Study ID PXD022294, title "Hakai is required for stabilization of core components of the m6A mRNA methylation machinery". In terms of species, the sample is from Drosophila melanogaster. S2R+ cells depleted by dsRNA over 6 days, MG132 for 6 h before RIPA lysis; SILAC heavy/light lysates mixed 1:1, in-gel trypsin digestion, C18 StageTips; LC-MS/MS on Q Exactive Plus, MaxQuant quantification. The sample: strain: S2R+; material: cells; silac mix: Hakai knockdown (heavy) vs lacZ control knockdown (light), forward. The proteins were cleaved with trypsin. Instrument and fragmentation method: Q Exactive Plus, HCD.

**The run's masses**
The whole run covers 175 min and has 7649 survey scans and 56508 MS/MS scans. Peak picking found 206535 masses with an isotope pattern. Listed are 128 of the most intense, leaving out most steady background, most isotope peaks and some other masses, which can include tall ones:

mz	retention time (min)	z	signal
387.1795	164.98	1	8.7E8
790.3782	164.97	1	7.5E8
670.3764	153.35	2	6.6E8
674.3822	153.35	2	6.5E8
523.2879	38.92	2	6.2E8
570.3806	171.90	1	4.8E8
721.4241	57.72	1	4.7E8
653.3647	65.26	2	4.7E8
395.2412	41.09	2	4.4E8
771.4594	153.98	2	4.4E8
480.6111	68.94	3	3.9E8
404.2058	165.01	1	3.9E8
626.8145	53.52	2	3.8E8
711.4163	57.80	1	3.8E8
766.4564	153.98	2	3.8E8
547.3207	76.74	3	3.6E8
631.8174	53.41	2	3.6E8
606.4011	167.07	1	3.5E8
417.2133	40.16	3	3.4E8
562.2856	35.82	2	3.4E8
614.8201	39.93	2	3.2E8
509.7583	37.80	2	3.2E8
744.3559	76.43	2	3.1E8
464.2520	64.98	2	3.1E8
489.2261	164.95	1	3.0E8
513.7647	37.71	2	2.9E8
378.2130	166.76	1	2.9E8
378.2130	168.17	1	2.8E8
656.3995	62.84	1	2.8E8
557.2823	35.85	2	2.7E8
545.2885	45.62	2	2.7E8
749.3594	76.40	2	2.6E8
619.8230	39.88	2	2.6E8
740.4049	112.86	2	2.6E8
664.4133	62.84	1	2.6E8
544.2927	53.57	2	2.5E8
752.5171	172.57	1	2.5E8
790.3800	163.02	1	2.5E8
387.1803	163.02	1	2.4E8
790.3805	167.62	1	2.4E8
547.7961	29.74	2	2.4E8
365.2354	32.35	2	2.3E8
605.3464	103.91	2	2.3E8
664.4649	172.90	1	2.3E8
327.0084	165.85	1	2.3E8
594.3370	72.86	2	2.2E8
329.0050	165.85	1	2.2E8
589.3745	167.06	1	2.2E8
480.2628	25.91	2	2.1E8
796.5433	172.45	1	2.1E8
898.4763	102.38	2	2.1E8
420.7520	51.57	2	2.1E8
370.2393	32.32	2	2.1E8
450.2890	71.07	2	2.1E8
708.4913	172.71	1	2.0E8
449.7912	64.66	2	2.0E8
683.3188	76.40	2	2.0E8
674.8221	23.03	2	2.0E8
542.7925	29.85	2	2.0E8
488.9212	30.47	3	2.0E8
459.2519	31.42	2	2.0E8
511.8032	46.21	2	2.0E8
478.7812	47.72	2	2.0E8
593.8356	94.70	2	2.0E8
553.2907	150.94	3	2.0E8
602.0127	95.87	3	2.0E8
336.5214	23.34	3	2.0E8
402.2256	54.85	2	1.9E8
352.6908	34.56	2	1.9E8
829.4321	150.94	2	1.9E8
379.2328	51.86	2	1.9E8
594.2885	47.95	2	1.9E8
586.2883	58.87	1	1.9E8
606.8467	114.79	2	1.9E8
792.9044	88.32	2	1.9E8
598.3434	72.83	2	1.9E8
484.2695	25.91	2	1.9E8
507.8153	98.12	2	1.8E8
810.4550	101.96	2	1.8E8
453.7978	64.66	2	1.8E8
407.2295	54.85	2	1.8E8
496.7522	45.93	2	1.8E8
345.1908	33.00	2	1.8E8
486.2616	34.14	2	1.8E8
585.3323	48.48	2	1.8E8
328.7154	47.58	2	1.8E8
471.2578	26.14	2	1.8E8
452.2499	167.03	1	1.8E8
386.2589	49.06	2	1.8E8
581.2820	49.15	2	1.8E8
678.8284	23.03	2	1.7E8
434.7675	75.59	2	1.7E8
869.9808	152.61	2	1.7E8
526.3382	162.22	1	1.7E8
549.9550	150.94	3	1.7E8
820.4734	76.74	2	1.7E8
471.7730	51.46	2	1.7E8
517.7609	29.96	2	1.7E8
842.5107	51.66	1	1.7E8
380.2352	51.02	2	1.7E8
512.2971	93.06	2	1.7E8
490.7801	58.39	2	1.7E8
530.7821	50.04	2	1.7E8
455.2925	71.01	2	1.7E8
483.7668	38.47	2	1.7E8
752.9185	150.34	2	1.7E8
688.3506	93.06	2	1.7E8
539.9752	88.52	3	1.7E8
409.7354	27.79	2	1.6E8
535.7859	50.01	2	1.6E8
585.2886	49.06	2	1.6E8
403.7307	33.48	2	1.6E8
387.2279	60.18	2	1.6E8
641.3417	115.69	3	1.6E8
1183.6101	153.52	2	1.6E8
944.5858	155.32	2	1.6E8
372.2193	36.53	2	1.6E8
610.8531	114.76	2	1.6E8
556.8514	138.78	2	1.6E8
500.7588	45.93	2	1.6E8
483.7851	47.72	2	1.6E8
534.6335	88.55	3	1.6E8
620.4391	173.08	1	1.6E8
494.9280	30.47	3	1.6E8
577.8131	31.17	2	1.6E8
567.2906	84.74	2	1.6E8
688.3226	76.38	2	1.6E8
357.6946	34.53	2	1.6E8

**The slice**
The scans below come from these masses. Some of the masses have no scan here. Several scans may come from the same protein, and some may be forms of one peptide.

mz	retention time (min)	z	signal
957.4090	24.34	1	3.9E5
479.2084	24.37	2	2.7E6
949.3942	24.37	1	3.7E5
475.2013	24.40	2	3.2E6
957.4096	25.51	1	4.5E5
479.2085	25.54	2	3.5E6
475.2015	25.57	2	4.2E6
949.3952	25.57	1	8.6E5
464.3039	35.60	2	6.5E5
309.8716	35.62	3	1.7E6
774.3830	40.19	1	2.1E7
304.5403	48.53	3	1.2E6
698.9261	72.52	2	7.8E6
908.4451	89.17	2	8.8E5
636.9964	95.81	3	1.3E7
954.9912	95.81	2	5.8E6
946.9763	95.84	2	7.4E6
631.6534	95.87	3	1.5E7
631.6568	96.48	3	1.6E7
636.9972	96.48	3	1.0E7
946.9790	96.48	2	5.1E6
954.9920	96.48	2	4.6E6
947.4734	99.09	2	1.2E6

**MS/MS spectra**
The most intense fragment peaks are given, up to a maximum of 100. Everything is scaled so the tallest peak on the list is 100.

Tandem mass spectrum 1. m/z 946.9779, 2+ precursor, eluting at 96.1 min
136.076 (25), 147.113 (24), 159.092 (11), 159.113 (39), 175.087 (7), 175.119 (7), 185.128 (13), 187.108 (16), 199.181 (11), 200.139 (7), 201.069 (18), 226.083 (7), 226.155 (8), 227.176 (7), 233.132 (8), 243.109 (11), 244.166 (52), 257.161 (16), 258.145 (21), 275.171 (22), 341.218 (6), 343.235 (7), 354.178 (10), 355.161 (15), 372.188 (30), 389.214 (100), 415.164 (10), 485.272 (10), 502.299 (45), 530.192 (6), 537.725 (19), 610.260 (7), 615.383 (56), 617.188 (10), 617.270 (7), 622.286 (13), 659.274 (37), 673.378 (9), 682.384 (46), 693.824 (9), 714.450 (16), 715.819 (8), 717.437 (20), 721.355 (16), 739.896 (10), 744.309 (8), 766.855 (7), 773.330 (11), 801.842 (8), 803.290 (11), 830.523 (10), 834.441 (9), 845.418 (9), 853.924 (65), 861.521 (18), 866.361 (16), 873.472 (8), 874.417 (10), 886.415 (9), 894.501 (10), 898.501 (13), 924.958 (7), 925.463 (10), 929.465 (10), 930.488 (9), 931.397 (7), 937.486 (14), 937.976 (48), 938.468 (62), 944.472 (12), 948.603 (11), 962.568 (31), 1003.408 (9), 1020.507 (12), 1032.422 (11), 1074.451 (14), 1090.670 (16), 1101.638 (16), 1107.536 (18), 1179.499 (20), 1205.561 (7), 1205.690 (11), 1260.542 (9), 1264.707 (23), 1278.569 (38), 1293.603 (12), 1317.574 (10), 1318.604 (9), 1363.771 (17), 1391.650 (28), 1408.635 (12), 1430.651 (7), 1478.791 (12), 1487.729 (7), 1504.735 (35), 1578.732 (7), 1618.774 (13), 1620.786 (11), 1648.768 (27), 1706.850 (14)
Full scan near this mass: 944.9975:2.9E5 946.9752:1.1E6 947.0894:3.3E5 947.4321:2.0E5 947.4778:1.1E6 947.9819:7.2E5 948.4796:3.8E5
Explained peaks:
147.113  y1
159.113  a2
187.108  b2
199.181  int LI-CO
227.176  int LI
243.109  int NQ
257.161  y2-H2O
258.145  y2-NH3
275.171  y2
341.218  int LIN
372.188  y3-NH3
389.214  y3
415.164  b3
485.272  y4-NH3
502.299  y4
530.192  b4
615.383  y5
673.378  y12-H2O 2+
682.384  y12 2+
714.450  y6
739.896  y13 2+
803.290  b7
845.418  y14-NH3 2+
853.924  y14 2+
861.521  y7
937.976  prec-H2O 2+
938.468  prec-NH3 2+
962.568  y8
1032.422  b9
1090.670  y9
1179.499  b10
1205.690  y10
1278.569  b11
1363.771  y12
1391.650  b12
1478.791  y13
1504.735  b13
1618.774  b14
1706.850  y14
Assignment: SVC[+125.0477]DGTDKTFVLINQK
Certainty: near certain, 99%
Source protein: Chaperonin containing TCP1 subunit 6 (CCT6, Q9VXQ5)

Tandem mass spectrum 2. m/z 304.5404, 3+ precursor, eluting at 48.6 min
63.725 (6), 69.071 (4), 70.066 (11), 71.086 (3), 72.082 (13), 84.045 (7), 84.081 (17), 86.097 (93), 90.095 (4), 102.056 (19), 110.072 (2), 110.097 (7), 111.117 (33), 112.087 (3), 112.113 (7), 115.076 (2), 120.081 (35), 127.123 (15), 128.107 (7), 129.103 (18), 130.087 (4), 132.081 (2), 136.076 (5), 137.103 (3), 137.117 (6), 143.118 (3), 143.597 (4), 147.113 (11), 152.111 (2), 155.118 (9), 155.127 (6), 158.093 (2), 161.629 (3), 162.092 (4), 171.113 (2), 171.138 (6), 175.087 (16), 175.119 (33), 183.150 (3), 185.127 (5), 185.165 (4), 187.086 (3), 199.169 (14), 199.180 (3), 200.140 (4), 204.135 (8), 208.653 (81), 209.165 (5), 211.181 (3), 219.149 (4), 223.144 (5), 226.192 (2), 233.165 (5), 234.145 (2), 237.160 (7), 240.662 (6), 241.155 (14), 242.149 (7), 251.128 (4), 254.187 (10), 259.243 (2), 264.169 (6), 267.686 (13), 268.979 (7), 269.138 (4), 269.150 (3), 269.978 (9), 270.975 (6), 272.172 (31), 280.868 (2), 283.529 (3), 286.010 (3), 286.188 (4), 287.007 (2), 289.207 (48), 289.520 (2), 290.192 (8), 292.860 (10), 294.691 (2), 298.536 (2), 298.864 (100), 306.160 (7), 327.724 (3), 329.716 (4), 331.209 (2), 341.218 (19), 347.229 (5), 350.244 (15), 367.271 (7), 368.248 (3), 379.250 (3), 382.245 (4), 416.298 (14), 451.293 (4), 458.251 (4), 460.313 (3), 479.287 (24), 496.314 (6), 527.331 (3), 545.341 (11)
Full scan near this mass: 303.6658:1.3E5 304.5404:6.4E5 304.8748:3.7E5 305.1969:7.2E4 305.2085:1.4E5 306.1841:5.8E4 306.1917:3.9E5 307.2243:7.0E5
Explained peaks:
72.082  imm V
84.045  imm E-H2O
84.081  imm K-NH3
86.097  imm L/I
102.056  imm E
112.087  imm R-NH3
127.123  a1
143.597  y2-NH3 2+
152.111  y2 2+
155.118  b1
158.093  y1-NH3
175.119  y1
200.140  y3-NH3 2+
208.653  y3 2+
226.192  a2
237.160  b2-NH3
254.187  b2
264.169  y4-H2O 2+
286.188  y2-NH3
298.536  prec-H2O 3+
298.864  prec-NH3 3+
329.716  y5 2+
350.244  b3-NH3
367.271  b3
379.250  y6 2+
416.298  y3
479.287  b4-NH3
496.314  b4
527.331  y4-H2O
545.341  y4
Assignment: [+26.0157]-KVIELKR
Certainty: likely, 75%
Also possible: anything else [long shot, 25%]
Source protein: Chaperonin containing TCP1 subunit 6 (CCT6, Q9VXQ5), if the peptide is right

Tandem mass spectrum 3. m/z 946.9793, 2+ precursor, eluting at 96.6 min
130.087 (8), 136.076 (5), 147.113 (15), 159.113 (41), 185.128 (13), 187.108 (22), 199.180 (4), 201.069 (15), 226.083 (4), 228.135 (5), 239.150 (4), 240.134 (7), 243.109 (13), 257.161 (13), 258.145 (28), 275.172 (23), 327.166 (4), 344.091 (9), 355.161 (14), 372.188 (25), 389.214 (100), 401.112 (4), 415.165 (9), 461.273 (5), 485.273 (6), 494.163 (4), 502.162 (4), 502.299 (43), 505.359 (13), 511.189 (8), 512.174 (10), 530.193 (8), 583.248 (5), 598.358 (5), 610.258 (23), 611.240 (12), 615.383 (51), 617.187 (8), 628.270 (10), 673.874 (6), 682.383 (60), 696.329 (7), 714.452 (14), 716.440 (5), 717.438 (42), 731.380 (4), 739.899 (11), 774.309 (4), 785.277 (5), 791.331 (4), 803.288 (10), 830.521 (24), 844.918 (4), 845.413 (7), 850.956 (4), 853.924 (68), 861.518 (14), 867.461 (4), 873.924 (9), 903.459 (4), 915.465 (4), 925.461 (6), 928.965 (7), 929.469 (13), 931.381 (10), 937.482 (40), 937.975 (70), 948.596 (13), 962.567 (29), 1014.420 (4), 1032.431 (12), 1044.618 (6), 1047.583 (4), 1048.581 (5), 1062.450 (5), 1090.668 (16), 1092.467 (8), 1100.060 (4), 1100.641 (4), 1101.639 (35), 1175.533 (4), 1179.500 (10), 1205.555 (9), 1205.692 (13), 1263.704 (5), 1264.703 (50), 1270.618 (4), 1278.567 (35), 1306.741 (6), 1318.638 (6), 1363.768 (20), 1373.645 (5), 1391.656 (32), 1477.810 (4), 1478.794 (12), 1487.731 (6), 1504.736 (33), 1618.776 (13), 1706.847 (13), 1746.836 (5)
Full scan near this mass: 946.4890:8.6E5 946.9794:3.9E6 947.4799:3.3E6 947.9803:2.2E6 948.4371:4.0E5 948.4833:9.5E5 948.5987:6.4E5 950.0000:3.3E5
Same precursor as scan 1 and at about the same time. The peaks in common include that scan's y9, y10, y12, y12 2+, y13, y13 2+, y14 and y14 2+.
Explained peaks:
130.087  y1-NH3
147.113  y1
159.113  a2
187.108  b2
228.135  int IN
243.109  int NQ
257.161  y2-H2O
258.145  y2-NH3
275.172  y2
344.091  int C[+125.0477]D
372.188  y3-NH3
389.214  y3
401.112  int C[+125.0477]DG
415.165  b3
461.273  int TFVL
485.273  y4-NH3
502.162  int C[+125.0477]DGT
502.299  y4
530.193  b4
598.358  y5-NH3
615.383  y5
673.874  y12-NH3 2+
682.383  y12 2+
696.329  b12 2+
714.452  y6
731.380  y13-NH3 2+
739.899  y13 2+
785.277  b7-H2O
803.288  b7
844.918  y14-H2O 2+
845.413  y14-NH3 2+
853.924  y14 2+
861.518  y7
873.924  b15 2+
903.459  y15 2+
931.381  b8
937.975  prec-H2O 2+
962.567  y8
1014.420  b9-H2O
1032.431  b9
1090.668  y9
1179.500  b10
1205.692  y10
1278.567  b11
1306.741  y11
1363.768  y12
1373.645  b12-H2O
1391.656  b12
1478.794  y13
1504.736  b13
1618.776  b14
1706.847  y14
1746.836  b15
Assignment: SVC[+125.0477]DGTDKTFVLINQK
Certainty: near certain, 99%
Source protein: Chaperonin containing TCP1 subunit 6 (CCT6, Q9VXQ5)

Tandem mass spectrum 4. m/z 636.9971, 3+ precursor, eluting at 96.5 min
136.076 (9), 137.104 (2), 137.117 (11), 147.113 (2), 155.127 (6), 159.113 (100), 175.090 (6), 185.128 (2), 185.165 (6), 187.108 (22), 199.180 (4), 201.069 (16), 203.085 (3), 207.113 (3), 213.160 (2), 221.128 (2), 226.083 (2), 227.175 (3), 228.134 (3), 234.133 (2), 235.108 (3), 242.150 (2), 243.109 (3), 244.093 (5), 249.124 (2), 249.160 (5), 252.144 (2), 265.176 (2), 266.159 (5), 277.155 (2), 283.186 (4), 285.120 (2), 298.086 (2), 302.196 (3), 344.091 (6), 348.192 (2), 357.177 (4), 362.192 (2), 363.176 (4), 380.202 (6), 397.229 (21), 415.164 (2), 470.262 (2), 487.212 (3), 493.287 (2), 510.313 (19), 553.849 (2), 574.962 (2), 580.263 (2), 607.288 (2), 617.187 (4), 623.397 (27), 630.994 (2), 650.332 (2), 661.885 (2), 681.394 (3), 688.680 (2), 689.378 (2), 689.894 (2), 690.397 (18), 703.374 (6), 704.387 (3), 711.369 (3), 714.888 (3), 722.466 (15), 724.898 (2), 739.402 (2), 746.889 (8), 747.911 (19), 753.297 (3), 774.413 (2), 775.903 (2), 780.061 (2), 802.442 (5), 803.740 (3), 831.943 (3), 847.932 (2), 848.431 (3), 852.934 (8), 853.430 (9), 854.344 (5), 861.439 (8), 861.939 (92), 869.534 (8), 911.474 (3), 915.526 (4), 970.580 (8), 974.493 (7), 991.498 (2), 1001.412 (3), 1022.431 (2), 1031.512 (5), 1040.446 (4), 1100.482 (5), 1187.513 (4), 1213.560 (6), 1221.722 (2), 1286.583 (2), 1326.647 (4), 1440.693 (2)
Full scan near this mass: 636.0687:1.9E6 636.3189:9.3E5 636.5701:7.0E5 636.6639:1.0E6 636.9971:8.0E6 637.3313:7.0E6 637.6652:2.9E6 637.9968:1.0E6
Against scan 3, this peptide measures about 16.03 Da heavier. Shared peaks include scan 3's b2 and b3. Shifted by that mass, divided by the ion's charge: scan 3's y10 to 1221.722, y12 2+ to 690.397, y13 2+ to 747.911, y14 2+ to 861.939, y15 2+ to 911.474.
Explained peaks:
137.117  y1-H2O
155.127  y1
159.113  a2
185.165  int VL-CO
187.108  b2
199.180  int LI-CO
213.160  int VL
221.128  int TF-CO
227.175  int LI
228.134  int IN
243.109  int NQ
249.124  int TF
252.144  int DK[+8.0142]
265.176  y2-H2O
266.159  y2-NH3
283.186  y2
344.091  int C[+125.0477]D
348.192  int TFV
380.202  y3-NH3
397.229  y3
415.164  b3
493.287  y4-NH3
510.313  y4
553.849  y9 2+
574.962  y14 3+
623.397  y5
630.994  prec-H2O 3+
661.885  y11 2+
681.394  y12-H2O 2+
690.397  y12 2+
722.466  y6
739.402  y13-NH3 2+
747.911  y13 2+
852.934  y14-H2O 2+
853.430  y14-NH3 2+
861.939  y14 2+
869.534  y7
911.474  y15 2+
970.580  y8
1022.431  b9-H2O
1040.446  b9
1187.513  b10
1221.722  y10
1286.583  b11
Assignment: SVC[+125.0477]DGTDK[+8.0142]TFVLINQK[+8.0142]
Certainty: near certain, 99%
Source protein: Chaperonin containing TCP1 subunit 6 (CCT6, Q9VXQ5)

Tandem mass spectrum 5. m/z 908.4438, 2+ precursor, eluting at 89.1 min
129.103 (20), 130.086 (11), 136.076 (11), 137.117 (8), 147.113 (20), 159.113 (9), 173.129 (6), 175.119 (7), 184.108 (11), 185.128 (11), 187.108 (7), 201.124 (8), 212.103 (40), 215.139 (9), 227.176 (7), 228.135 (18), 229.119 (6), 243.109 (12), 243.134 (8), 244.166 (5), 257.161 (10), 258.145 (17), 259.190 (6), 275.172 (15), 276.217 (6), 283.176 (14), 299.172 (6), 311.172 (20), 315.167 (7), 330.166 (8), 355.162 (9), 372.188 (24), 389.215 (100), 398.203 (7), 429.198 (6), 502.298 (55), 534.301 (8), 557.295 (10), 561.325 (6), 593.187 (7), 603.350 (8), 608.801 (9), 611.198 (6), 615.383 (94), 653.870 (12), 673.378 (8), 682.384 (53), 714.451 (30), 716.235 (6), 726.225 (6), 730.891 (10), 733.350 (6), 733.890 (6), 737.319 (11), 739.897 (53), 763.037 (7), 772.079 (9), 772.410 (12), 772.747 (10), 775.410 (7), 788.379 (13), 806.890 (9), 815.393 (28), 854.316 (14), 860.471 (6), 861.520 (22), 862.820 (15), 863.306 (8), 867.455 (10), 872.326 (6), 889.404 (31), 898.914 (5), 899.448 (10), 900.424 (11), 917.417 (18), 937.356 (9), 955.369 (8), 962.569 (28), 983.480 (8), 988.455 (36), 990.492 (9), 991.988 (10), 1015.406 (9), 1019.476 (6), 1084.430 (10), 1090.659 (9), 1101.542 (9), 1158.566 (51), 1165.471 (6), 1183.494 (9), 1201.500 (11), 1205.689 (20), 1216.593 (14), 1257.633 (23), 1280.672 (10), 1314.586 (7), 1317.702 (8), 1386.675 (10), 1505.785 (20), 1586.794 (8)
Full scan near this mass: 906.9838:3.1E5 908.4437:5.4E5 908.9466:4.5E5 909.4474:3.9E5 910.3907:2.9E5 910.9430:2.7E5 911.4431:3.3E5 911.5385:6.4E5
Compared with scan 1, this peptide measures about 77.07 Da lighter. Recurring here: scan 1's y5, y6, y7, y8, y9, y10, y12 2+ and y13 2+. Shifted by that mass, divided by the ion's charge: that scan's b7 to 726.225, b9 to 955.369, b11 to 1201.500, b12 to 1314.586, y14 2+ to 815.393.
Explained peaks:
129.103  y1-H2O
130.086  y1-NH3
147.113  y1
159.113  a2
187.108  b2
227.176  int LI
228.135  int IN
243.109  int NQ
257.161  y2-H2O
258.145  y2-NH3
275.172  y2
372.188  y3-NH3
389.215  y3
502.298  y4
593.187  b6-H2O
603.350  y10 2+
611.198  b6
615.383  y5
653.870  y11 2+
673.378  y12-H2O 2+
682.384  y12 2+
714.451  y6
726.225  b7
730.891  y13-H2O 2+
739.897  y13 2+
815.393  y14 2+
854.316  b8
861.520  y7
937.356  b9-H2O
955.369  b9
962.569  y8
1084.430  b10-H2O
1090.659  y9
1183.494  b11-H2O
1201.500  b11
1205.689  y10
1314.586  b12
Assignment: SVC[+47.9847]DGTDKTFVLINQK
Certainty: very likely, 90%
Source protein: Chaperonin containing TCP1 subunit 6 (CCT6, Q9VXQ5)

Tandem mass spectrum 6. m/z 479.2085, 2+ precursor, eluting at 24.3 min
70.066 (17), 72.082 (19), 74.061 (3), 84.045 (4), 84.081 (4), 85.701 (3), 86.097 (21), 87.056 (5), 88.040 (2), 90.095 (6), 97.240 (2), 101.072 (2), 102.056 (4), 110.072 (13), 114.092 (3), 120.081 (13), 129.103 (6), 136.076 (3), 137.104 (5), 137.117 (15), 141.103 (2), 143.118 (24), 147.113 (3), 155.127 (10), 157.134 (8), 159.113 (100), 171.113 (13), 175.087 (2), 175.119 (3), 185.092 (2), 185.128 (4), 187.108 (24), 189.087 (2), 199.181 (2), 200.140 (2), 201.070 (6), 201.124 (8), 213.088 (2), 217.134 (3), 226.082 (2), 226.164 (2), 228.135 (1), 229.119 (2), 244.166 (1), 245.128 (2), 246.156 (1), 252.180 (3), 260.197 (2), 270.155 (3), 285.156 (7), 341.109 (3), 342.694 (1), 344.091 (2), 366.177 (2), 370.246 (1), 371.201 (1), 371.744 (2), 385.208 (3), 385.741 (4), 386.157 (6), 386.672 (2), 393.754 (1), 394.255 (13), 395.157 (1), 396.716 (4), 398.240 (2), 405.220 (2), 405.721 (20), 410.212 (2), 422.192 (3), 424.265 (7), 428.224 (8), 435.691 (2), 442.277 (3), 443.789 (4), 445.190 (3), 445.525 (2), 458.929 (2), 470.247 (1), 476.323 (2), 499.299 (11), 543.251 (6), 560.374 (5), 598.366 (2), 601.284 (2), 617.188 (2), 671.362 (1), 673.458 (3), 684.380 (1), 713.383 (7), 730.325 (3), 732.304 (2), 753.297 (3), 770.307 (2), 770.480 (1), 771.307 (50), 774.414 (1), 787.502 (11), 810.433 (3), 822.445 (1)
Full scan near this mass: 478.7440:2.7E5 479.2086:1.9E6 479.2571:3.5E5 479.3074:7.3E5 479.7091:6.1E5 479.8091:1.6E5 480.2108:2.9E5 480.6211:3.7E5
Against scan 4, this peptide measures about 951.57 Da lighter. The peaks in common include that scan's b2 and y1. Moved by the same mass, divided by the ion's charge: scan 4's y10 to 270.155 (y2 here), y14 2+ to 386.157 (y6 2+ here), y15 2+ to 435.691 (y7 2+ here).
Explained peaks:
72.082  imm V
74.061  imm T
88.040  imm D
137.117  y1-H2O
155.127  y1
159.113  a2
187.108  b2
270.155  y2
371.201  y3
386.157  y6 2+
410.212  y4-H2O
428.224  y4
435.691  y7 2+
543.251  y5
753.297  y6-H2O
771.307  y6
Assignment: SVC[+125.0477]DGTDK[+8.0142]
Certainty: near certain, 99%
Source protein: Chaperonin containing TCP1 subunit 6 (CCT6, Q9VXQ5)

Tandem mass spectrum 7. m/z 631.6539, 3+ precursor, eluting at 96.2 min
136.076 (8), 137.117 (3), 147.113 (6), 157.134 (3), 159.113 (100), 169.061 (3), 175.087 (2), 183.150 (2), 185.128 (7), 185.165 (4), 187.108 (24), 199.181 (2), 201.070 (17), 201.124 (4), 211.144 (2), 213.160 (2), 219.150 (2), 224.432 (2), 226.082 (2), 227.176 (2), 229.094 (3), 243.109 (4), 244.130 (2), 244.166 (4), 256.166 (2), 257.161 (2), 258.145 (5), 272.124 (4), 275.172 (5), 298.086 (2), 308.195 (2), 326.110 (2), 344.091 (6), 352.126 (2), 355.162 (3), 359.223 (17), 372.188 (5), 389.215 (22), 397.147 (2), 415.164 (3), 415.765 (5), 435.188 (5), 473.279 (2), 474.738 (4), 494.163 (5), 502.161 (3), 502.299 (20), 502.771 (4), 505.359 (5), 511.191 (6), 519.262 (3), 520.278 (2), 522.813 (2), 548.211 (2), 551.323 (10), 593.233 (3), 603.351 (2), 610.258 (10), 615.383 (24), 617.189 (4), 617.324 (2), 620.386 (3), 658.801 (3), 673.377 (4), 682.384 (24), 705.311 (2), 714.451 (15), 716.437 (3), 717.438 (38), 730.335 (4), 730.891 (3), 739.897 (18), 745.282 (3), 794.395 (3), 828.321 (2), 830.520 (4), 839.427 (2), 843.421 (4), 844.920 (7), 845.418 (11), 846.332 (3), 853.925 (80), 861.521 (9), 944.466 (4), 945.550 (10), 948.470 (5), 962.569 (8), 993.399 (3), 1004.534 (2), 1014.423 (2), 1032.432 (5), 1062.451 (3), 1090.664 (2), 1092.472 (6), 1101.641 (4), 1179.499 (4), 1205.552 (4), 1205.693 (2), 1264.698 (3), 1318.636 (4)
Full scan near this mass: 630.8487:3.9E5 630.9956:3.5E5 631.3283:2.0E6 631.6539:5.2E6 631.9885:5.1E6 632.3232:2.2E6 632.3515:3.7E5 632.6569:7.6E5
The same neutral mass as scan 1, in a different charge state and at about the same time. Recurring here: that scan's y6, y7, y8, y9, y10, y12 2+, y13 2+ and y14 2+.
Explained peaks:
147.113  y1
159.113  a2
185.165  int VL-CO
187.108  b2
199.181  int LI-CO
213.160  int VL
227.176  int LI
243.109  int NQ
244.130  int DK
257.161  y2-H2O
258.145  y2-NH3
275.172  y2
308.195  y5 2+
344.091  int C[+125.0477]D
372.188  y3-NH3
389.215  y3
415.164  b3
473.279  y8-NH3 2+
502.161  int C[+125.0477]DGT
502.299  y4
603.351  y10 2+
615.383  y5
673.377  y12-H2O 2+
682.384  y12 2+
714.451  y6
730.891  y13-H2O 2+
739.897  y13 2+
844.920  y14-H2O 2+
845.418  y14-NH3 2+
853.925  y14 2+
861.521  y7
945.550  y8-NH3
962.569  y8
1014.423  b9-H2O
1032.432  b9
1090.664  y9
1179.499  b10
1205.693  y10
Assignment: SVC[+125.0477]DGTDKTFVLINQK
Certainty: near certain, 99%
Source protein: Chaperonin containing TCP1 subunit 6 (CCT6, Q9VXQ5)

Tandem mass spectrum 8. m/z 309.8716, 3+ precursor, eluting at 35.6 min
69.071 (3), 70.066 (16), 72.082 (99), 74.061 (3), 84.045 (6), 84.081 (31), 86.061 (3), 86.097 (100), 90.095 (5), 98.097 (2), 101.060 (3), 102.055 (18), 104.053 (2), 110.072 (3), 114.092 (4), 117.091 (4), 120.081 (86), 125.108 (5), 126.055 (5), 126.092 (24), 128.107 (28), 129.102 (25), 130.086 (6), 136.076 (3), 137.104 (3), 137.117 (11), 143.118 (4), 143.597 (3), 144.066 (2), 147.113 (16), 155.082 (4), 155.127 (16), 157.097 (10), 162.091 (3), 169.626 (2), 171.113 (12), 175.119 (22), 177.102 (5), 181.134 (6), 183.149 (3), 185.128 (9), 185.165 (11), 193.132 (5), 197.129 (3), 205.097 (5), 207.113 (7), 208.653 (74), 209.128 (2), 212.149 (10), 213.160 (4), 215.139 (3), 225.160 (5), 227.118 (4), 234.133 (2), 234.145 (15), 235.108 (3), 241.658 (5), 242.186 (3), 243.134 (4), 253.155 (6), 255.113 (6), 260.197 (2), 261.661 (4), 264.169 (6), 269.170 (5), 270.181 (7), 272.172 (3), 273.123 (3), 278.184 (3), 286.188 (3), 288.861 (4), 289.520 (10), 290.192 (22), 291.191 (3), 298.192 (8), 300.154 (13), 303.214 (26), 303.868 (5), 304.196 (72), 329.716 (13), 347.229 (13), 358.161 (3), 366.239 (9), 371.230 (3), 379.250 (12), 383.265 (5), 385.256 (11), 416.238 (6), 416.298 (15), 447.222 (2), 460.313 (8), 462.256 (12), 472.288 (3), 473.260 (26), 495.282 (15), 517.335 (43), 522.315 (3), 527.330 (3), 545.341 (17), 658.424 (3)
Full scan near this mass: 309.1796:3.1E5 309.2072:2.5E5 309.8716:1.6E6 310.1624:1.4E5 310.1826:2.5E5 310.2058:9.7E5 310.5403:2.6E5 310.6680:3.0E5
Explained peaks:
72.082  imm V
84.045  imm E-H2O
84.081  imm K-NH3
86.061  b1 2+
86.097  imm L/I
102.055  imm E
143.118  a1
143.597  y2-NH3 2+
171.113  b1
175.119  y1
185.165  int VI-CO
208.653  y3 2+
213.160  int VI
215.139  int IE-CO
242.186  a2
243.134  int IE
253.155  b2-NH3
264.169  y4-H2O 2+
270.181  b2
286.188  y2-NH3
303.214  y2
303.868  prec-H2O 3+
304.196  prec-NH3 3+
329.716  y5 2+
366.239  b3-NH3
371.230  int ELK
379.250  y6 2+
383.265  b3
416.298  y3
495.282  b4-NH3
527.330  y4-H2O
545.341  y4
658.424  y5
Assignment: [+42.0106]-KVIELKR
Certainty: very likely, 90%
Source protein: Chaperonin containing TCP1 subunit 6 (CCT6, Q9VXQ5)

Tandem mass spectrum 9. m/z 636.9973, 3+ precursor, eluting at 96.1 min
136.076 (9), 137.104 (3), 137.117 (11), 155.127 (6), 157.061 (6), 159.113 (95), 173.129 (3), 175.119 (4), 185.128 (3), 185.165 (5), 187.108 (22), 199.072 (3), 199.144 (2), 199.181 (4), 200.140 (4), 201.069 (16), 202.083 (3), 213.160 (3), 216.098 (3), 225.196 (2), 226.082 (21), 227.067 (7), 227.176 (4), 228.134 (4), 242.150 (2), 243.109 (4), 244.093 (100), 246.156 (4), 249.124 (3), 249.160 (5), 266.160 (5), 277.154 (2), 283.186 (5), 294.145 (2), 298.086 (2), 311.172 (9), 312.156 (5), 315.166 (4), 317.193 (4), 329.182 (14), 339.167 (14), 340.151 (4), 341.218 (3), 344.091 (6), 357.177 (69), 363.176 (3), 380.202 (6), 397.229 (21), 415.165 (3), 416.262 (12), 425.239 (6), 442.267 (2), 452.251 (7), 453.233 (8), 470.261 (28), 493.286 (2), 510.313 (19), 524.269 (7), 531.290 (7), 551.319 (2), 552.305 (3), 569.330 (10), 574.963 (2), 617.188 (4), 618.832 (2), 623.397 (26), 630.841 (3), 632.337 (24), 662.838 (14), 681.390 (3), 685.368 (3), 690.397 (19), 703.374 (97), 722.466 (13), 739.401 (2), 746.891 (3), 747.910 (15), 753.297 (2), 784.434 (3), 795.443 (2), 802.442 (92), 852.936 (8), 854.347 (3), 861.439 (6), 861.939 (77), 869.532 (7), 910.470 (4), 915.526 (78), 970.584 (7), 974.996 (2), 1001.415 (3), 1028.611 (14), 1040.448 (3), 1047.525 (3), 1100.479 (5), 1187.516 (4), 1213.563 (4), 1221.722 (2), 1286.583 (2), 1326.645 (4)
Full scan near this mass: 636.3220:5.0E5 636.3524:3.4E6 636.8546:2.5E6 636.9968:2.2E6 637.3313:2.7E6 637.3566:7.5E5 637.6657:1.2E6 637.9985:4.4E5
Same precursor as scan 4 and at about the same time. Recurring here: that scan's y6, y7, y8, y10, y12 2+, y13 2+, y14 2+ and y14 3+.
Explained peaks:
137.117  y1-H2O
155.127  y1
159.113  a2
187.108  b2
266.160  y2-NH3
283.186  y2
341.218  int LIN
380.202  y3-NH3
397.229  y3
415.165  b3
493.286  y4-NH3
510.313  y4
574.963  y14 3+
623.397  y5
681.390  y12-H2O 2+
690.397  y12 2+
722.466  y6
739.401  y13-NH3 2+
747.910  y13 2+
852.936  y14-H2O 2+
861.939  y14 2+
869.532  y7
970.584  y8
1040.448  b9
1187.516  b10
1221.722  y10
1286.583  b11
Assignment: SVC[+125.0477]DGTDK[+8.0142]TFVLINQK[+8.0142]
Certainty: near certain, 99%
Source protein: Chaperonin containing TCP1 subunit 6 (CCT6, Q9VXQ5)

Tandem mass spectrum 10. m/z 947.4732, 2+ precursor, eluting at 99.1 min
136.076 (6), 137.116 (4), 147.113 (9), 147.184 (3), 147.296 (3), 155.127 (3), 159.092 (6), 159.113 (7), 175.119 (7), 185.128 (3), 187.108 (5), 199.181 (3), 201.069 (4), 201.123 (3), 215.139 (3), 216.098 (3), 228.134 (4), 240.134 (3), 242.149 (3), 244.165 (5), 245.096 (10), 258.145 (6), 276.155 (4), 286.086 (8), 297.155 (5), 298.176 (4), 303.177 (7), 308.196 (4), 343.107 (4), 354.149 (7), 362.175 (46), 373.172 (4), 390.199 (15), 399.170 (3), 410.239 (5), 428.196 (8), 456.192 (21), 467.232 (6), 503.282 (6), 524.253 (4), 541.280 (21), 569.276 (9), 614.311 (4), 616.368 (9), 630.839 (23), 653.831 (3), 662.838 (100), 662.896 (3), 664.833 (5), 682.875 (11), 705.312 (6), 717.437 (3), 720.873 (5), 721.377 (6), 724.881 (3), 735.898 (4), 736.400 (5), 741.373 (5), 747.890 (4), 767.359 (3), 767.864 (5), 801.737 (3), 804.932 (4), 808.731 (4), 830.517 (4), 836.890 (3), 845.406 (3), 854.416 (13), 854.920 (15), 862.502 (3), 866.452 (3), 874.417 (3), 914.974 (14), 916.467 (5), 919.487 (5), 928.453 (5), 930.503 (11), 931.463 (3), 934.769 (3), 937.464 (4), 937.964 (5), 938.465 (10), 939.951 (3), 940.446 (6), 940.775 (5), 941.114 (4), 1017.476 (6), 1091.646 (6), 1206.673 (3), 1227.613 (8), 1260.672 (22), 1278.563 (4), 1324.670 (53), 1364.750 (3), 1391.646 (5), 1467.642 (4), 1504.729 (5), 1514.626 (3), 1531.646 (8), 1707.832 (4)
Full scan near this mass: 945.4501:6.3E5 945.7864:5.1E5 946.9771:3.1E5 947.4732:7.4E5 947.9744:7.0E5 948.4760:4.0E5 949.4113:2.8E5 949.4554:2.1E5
Compared with scan 3, the neutral mass is about 0.99 Da heavier. Shared peaks include that scan's b2, b11, b12, b13 and y1. Shifted by that mass, divided by the ion's charge: that scan's b15 2+ to 874.417, y2 to 276.155, y3 to 390.199, y4 to 503.282, y5 to 616.368.
Explained peaks:
147.113  y1
159.113  a2
187.108  b2
258.145  y2-H2O
276.155  y2
373.172  y3-NH3
390.199  y3
503.282  y4
616.368  y5
682.875  y12 2+
845.406  y14-H2O 2+
854.416  y14 2+
854.920  y14 2+ iso1
862.502  y7
874.417  b15 2+
938.465  prec-H2O 2+
1091.646  y9
1206.673  y10
1278.563  b11
1364.750  y12
1391.646  b12
1504.729  b13
1707.832  y14
Assignment: SVC[+125.0477]DGTDKTFVLINQ[+0.9840]K
Certainty: near certain, 98%
Source protein: Chaperonin containing TCP1 subunit 6 (CCT6, Q9VXQ5)

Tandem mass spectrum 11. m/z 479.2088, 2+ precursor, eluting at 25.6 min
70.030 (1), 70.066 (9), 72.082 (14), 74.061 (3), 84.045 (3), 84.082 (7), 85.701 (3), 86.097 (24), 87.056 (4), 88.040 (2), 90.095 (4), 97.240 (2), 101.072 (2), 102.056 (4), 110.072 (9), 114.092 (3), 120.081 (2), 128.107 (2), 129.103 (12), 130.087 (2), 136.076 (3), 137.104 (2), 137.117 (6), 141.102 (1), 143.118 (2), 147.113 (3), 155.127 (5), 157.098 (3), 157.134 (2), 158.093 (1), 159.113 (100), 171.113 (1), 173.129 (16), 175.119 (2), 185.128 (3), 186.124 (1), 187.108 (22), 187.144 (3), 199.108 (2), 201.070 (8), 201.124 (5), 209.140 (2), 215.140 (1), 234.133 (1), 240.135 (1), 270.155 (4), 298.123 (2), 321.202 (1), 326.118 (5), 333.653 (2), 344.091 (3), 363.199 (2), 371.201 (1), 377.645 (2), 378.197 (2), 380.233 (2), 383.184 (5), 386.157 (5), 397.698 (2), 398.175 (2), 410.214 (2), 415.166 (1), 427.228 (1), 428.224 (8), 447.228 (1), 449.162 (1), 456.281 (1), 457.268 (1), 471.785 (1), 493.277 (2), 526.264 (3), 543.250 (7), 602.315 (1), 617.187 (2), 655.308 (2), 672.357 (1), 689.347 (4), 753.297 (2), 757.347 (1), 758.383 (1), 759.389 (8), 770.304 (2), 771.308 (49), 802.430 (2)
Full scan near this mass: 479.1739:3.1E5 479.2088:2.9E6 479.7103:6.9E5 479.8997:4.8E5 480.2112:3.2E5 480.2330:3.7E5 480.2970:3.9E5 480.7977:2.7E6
Same precursor as scan 6. Recurring here: that scan's b2, y1, y2, y3, y4, y5, y6 and y6 2+.
Explained peaks:
72.082  imm V
74.061  imm T
88.040  imm D
137.117  y1-H2O
155.127  y1
159.113  a2
187.108  b2
270.155  y2
344.091  int C[+125.0477]D
371.201  y3
377.645  y6-NH3 2+
386.157  y6 2+
410.214  y4-H2O
415.166  b3
428.224  y4
543.250  y5
753.297  y6-H2O
771.308  y6
Assignment: SVC[+125.0477]DGTDK[+8.0142]
Certainty: near certain, 99%
Source protein: Chaperonin containing TCP1 subunit 6 (CCT6, Q9VXQ5)

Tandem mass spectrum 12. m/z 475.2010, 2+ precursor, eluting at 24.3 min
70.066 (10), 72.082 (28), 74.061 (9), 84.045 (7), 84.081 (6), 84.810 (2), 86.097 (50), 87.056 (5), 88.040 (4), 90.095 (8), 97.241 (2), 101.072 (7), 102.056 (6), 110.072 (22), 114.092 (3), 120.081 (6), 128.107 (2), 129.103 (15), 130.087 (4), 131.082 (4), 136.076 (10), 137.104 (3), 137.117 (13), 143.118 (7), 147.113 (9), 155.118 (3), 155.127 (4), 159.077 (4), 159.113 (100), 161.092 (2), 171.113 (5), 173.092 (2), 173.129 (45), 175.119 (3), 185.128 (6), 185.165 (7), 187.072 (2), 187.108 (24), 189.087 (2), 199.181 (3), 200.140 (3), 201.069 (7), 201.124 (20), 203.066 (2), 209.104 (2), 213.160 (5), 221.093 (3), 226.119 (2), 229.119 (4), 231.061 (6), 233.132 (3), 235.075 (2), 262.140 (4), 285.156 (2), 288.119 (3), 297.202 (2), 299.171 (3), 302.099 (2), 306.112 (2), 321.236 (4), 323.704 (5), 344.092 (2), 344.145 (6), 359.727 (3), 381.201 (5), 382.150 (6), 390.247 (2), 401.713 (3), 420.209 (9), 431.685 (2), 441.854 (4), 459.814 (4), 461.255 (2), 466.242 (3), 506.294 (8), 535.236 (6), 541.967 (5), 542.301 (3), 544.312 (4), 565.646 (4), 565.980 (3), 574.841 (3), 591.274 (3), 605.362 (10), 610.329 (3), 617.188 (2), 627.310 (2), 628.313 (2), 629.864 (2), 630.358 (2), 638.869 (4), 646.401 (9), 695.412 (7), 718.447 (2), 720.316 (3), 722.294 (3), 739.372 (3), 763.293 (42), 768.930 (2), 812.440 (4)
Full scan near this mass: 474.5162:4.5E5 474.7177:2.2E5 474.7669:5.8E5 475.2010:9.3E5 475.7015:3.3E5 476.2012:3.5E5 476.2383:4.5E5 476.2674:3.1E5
Relative to scan 6, this peptide measures about 8.01 Da lighter. Recurring here: scan 6's b2. Moved by the same mass: scan 6's y1 to 147.113, y2 to 262.140, y4 to 420.209, y5 to 535.236, y6 to 763.293.
Explained peaks:
72.082  imm V
74.061  imm T
84.081  imm K-NH3
88.040  imm D
129.103  y1-H2O
130.087  y1-NH3
147.113  y1
159.113  a2
187.108  b2
262.140  y2
382.150  y6 2+
420.209  y4
431.685  y7 2+
535.236  y5
763.293  y6
Assignment: SVC[+125.0477]DGTDK
Certainty: near certain, 99%
Source protein: Chaperonin containing TCP1 subunit 6 (CCT6, Q9VXQ5)

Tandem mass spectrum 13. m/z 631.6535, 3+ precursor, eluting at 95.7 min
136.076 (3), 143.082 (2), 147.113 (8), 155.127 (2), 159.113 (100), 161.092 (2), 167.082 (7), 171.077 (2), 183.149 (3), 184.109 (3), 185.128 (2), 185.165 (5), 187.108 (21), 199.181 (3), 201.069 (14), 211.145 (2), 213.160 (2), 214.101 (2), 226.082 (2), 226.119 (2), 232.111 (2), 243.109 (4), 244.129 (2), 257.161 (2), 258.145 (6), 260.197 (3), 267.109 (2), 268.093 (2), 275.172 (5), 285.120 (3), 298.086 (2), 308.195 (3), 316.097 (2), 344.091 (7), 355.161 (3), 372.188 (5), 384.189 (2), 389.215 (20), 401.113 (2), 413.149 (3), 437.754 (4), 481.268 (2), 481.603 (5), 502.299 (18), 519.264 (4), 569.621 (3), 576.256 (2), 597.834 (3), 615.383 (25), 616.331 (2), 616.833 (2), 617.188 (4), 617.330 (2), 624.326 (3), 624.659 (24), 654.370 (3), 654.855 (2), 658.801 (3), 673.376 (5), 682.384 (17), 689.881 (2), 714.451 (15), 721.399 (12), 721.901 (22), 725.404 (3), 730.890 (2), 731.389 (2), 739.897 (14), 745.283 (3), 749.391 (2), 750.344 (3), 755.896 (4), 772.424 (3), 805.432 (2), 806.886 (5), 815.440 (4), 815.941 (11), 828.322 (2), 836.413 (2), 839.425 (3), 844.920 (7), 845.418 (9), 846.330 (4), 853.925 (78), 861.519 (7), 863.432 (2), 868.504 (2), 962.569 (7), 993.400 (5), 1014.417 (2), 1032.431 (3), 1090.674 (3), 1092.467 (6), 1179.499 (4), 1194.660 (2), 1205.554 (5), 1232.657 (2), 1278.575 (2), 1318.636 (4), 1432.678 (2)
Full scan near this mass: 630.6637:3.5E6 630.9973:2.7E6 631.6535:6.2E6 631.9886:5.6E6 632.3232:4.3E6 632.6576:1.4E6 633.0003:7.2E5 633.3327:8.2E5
The same precursor as scan 7 and at about the same time. Recurring here: that scan's y5, y5 2+, y6, y7, y8, y12 2+, y13 2+ and y14 2+.
Explained peaks:
147.113  y1
159.113  a2
185.165  int VL-CO
187.108  b2
213.160  int VL
243.109  int NQ
244.129  int DK
257.161  y2-H2O
258.145  y2-NH3
275.172  y2
308.195  y5 2+
316.097  int C[+125.0477]D-CO
344.091  int C[+125.0477]D
372.188  y3-NH3
389.215  y3
401.113  int C[+125.0477]DG
502.299  y4
569.621  y14 3+
615.383  y5
673.376  y12-H2O 2+
682.384  y12 2+
714.451  y6
730.890  y13-H2O 2+
731.389  y13-NH3 2+
739.897  y13 2+
844.920  y14-H2O 2+
845.418  y14-NH3 2+
853.925  y14 2+
861.519  y7
962.569  y8
1014.417  b9-H2O
1032.431  b9
1179.499  b10
1278.575  b11
Assignment: SVC[+125.0477]DGTDKTFVLINQK
Certainty: near certain, 99%
Source protein: Chaperonin containing TCP1 subunit 6 (CCT6, Q9VXQ5)

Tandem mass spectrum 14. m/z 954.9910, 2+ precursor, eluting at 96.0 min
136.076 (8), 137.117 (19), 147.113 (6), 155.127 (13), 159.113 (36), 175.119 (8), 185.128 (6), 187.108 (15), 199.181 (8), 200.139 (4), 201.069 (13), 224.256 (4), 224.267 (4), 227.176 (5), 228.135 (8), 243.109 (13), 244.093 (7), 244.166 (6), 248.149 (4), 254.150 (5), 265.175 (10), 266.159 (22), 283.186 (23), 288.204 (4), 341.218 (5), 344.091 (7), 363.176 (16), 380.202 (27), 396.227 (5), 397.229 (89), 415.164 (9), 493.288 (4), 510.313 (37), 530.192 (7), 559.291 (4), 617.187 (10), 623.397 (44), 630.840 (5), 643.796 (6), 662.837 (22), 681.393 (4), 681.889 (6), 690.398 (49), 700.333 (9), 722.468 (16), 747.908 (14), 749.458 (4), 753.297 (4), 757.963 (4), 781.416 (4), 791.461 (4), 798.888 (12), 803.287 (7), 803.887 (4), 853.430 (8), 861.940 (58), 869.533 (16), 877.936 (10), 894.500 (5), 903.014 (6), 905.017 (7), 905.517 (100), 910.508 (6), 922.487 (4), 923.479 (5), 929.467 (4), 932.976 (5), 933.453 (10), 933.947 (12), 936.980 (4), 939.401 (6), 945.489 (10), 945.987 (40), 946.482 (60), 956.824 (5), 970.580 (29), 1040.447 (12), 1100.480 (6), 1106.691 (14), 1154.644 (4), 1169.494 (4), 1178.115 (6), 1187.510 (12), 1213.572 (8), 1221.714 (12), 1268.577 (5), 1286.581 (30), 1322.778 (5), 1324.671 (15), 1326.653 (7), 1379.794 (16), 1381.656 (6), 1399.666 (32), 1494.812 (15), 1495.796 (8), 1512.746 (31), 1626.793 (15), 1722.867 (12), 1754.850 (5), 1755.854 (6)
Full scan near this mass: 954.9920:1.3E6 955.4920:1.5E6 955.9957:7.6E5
The same neutral mass as scan 4, in a different charge state. Shared peaks include that scan's y5, y6, y7, y8, y10, y12 2+, y13 2+ and y14 2+.
Explained peaks:
137.117  y1-H2O
155.127  y1
159.113  a2
187.108  b2
199.181  int LI-CO
200.139  int IN-CO
227.176  int LI
228.135  int IN
243.109  int NQ
265.175  y2-H2O
266.159  y2-NH3
283.186  y2
341.218  int LIN
344.091  int C[+125.0477]D
380.202  y3-NH3
397.229  y3
415.164  b3
493.288  y4-NH3
510.313  y4
530.192  b4
623.397  y5
643.796  b11 2+
681.393  y12-H2O 2+
681.889  y12-NH3 2+
690.398  y12 2+
700.333  b12 2+
722.468  y6
747.908  y13 2+
803.287  b7
853.430  y14-NH3 2+
861.940  y14 2+
869.533  y7
877.936  b15 2+
939.401  b8
945.987  prec-H2O 2+
946.482  prec-NH3 2+
970.580  y8
1040.447  b9
1106.691  y9
1169.494  b10-H2O
1187.510  b10
1221.714  y10
1268.577  b11-H2O
1286.581  b11
1379.794  y12
1381.656  b12-H2O
1399.666  b12
1494.812  y13
1512.746  b13
1626.793  b14
1722.867  y14
1754.850  b15
1755.854  b15 iso1
Assignment: SVC[+125.0477]DGTDK[+8.0142]TFVLINQK[+8.0142]
Certainty: near certain, 99%
Source protein: Chaperonin containing TCP1 subunit 6 (CCT6, Q9VXQ5)

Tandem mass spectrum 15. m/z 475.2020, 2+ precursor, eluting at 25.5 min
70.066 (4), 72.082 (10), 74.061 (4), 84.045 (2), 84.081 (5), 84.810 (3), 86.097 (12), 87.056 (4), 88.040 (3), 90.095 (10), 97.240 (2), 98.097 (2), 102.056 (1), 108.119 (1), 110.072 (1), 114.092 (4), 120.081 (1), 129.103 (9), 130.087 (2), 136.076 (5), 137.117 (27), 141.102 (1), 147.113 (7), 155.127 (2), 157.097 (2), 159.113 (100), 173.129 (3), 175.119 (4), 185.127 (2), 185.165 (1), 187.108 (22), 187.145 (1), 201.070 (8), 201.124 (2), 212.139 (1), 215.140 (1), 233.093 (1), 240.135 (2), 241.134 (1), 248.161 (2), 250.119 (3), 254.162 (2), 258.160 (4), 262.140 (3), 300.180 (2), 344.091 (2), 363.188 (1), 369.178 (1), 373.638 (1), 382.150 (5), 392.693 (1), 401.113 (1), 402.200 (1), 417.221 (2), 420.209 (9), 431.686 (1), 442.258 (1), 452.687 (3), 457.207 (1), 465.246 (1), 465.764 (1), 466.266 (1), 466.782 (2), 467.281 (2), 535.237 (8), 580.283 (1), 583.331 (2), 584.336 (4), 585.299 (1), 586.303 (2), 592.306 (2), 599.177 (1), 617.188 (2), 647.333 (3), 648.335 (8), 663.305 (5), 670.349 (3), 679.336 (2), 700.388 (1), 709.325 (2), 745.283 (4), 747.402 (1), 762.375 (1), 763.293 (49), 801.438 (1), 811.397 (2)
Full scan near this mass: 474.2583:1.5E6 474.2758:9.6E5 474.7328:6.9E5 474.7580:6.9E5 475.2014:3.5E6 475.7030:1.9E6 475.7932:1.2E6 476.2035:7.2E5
Same precursor as scan 12. Shared peaks include that scan's b2, y1, y2, y4, y5, y6, y6 2+ and y7 2+.
Explained peaks:
72.082  imm V
74.061  imm T
84.081  imm K-NH3
88.040  imm D
129.103  y1-H2O
130.087  y1-NH3
147.113  y1
159.113  a2
187.108  b2
262.140  y2
344.091  int C[+125.0477]D
363.188  y3
373.638  y6-NH3 2+
382.150  y6 2+
401.113  int C[+125.0477]DG
402.200  y4-H2O
420.209  y4
431.686  y7 2+
535.237  y5
745.283  y6-H2O
763.293  y6
Assignment: SVC[+125.0477]DGTDK
Certainty: near certain, 99%
Source protein: Chaperonin containing TCP1 subunit 6 (CCT6, Q9VXQ5)

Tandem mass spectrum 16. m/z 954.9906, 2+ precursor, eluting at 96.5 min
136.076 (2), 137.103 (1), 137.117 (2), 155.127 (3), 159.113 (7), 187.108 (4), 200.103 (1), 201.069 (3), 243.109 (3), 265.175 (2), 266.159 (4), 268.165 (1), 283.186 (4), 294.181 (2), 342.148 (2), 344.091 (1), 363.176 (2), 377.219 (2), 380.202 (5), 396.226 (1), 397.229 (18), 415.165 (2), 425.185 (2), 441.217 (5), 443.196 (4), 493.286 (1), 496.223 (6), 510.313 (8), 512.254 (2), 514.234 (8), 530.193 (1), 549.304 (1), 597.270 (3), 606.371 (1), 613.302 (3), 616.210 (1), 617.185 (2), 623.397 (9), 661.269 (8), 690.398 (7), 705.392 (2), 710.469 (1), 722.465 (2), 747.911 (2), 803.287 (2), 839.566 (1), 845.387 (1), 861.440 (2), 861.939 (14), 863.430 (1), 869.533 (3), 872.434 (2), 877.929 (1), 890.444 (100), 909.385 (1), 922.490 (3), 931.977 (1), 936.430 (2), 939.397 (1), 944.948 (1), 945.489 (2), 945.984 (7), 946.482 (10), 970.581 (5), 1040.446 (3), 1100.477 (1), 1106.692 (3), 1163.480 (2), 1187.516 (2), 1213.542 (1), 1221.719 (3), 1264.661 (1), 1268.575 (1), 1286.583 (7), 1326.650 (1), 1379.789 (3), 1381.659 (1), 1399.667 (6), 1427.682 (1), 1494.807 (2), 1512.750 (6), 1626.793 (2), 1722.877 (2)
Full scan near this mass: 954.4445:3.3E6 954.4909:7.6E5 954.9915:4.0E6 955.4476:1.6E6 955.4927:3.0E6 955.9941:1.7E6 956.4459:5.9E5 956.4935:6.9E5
The same precursor as scan 14 and at about the same time. Recurring here: scan 14's y9, y10, y12, y12 2+, y13, y13 2+, y14 and y14 2+.
Explained peaks:
137.117  y1-H2O
155.127  y1
159.113  a2
187.108  b2
243.109  int NQ
265.175  y2-H2O
266.159  y2-NH3
283.186  y2
344.091  int C[+125.0477]D
380.202  y3-NH3
397.229  y3
415.165  b3
493.286  y4-NH3
510.313  y4
530.193  b4
606.371  y5-NH3
623.397  y5
690.398  y12 2+
722.465  y6
747.911  y13 2+
803.287  b7
861.939  y14 2+
869.533  y7
877.929  b15 2+
939.397  b8
945.984  prec-H2O 2+
946.482  prec-NH3 2+
970.581  y8
1040.446  b9
1106.692  y9
1187.516  b10
1221.719  y10
1268.575  b11-H2O
1286.583  b11
1379.789  y12
1381.659  b12-H2O
1399.667  b12
1494.807  y13
1512.750  b13
1626.793  b14
1722.877  y14
Assignment: SVC[+125.0477]DGTDK[+8.0142]TFVLINQK[+8.0142]
Certainty: near certain, 99%
Source protein: Chaperonin containing TCP1 subunit 6 (CCT6, Q9VXQ5)

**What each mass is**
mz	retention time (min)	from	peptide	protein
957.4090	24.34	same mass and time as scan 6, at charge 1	SVC[+125.0477]DGTDK[+8.0142]	CCT6
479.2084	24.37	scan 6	SVC[+125.0477]DGTDK[+8.0142]	CCT6
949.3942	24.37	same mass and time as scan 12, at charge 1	SVC[+125.0477]DGTDK	CCT6
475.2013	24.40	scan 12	SVC[+125.0477]DGTDK	CCT6
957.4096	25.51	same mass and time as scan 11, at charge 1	SVC[+125.0477]DGTDK[+8.0142]	CCT6
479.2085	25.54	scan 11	SVC[+125.0477]DGTDK[+8.0142]	CCT6
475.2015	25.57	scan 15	SVC[+125.0477]DGTDK	CCT6
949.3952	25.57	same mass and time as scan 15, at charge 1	SVC[+125.0477]DGTDK	CCT6
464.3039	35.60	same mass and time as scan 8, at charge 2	[+42.0106]-KVIELKR	CCT6
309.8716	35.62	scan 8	[+42.0106]-KVIELKR	CCT6
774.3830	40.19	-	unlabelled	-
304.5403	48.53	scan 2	[+26.0157]-KVIELKR (uncertain)	CCT6, if the peptide is right
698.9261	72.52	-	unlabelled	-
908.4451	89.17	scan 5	SVC[+47.9847]DGTDKTFVLINQK	CCT6
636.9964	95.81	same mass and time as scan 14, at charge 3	SVC[+125.0477]DGTDK[+8.0142]TFVLINQK[+8.0142]	CCT6
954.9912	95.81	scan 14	SVC[+125.0477]DGTDK[+8.0142]TFVLINQK[+8.0142]	CCT6
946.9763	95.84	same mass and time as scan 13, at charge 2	SVC[+125.0477]DGTDKTFVLINQK	CCT6
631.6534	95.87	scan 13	SVC[+125.0477]DGTDKTFVLINQK	CCT6
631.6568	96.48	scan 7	SVC[+125.0477]DGTDKTFVLINQK	CCT6
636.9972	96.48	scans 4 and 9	SVC[+125.0477]DGTDK[+8.0142]TFVLINQK[+8.0142]	CCT6
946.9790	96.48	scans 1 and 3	SVC[+125.0477]DGTDKTFVLINQK	CCT6
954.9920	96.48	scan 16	SVC[+125.0477]DGTDK[+8.0142]TFVLINQK[+8.0142]	CCT6
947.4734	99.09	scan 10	SVC[+125.0477]DGTDKTFVLINQ[+0.9840]K	CCT6

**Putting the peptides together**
- Scans 1, 3, 4, 5, 6, 7, 8, 9, 10, 11, 12, 13, 14, 15 and 16: 3 peptides of Chaperonin containing TCP1 subunit 6 (CCT6, Q9VXQ5). These scans cover residues 275-297 of its 533 residues. Scan 2 may belong here too.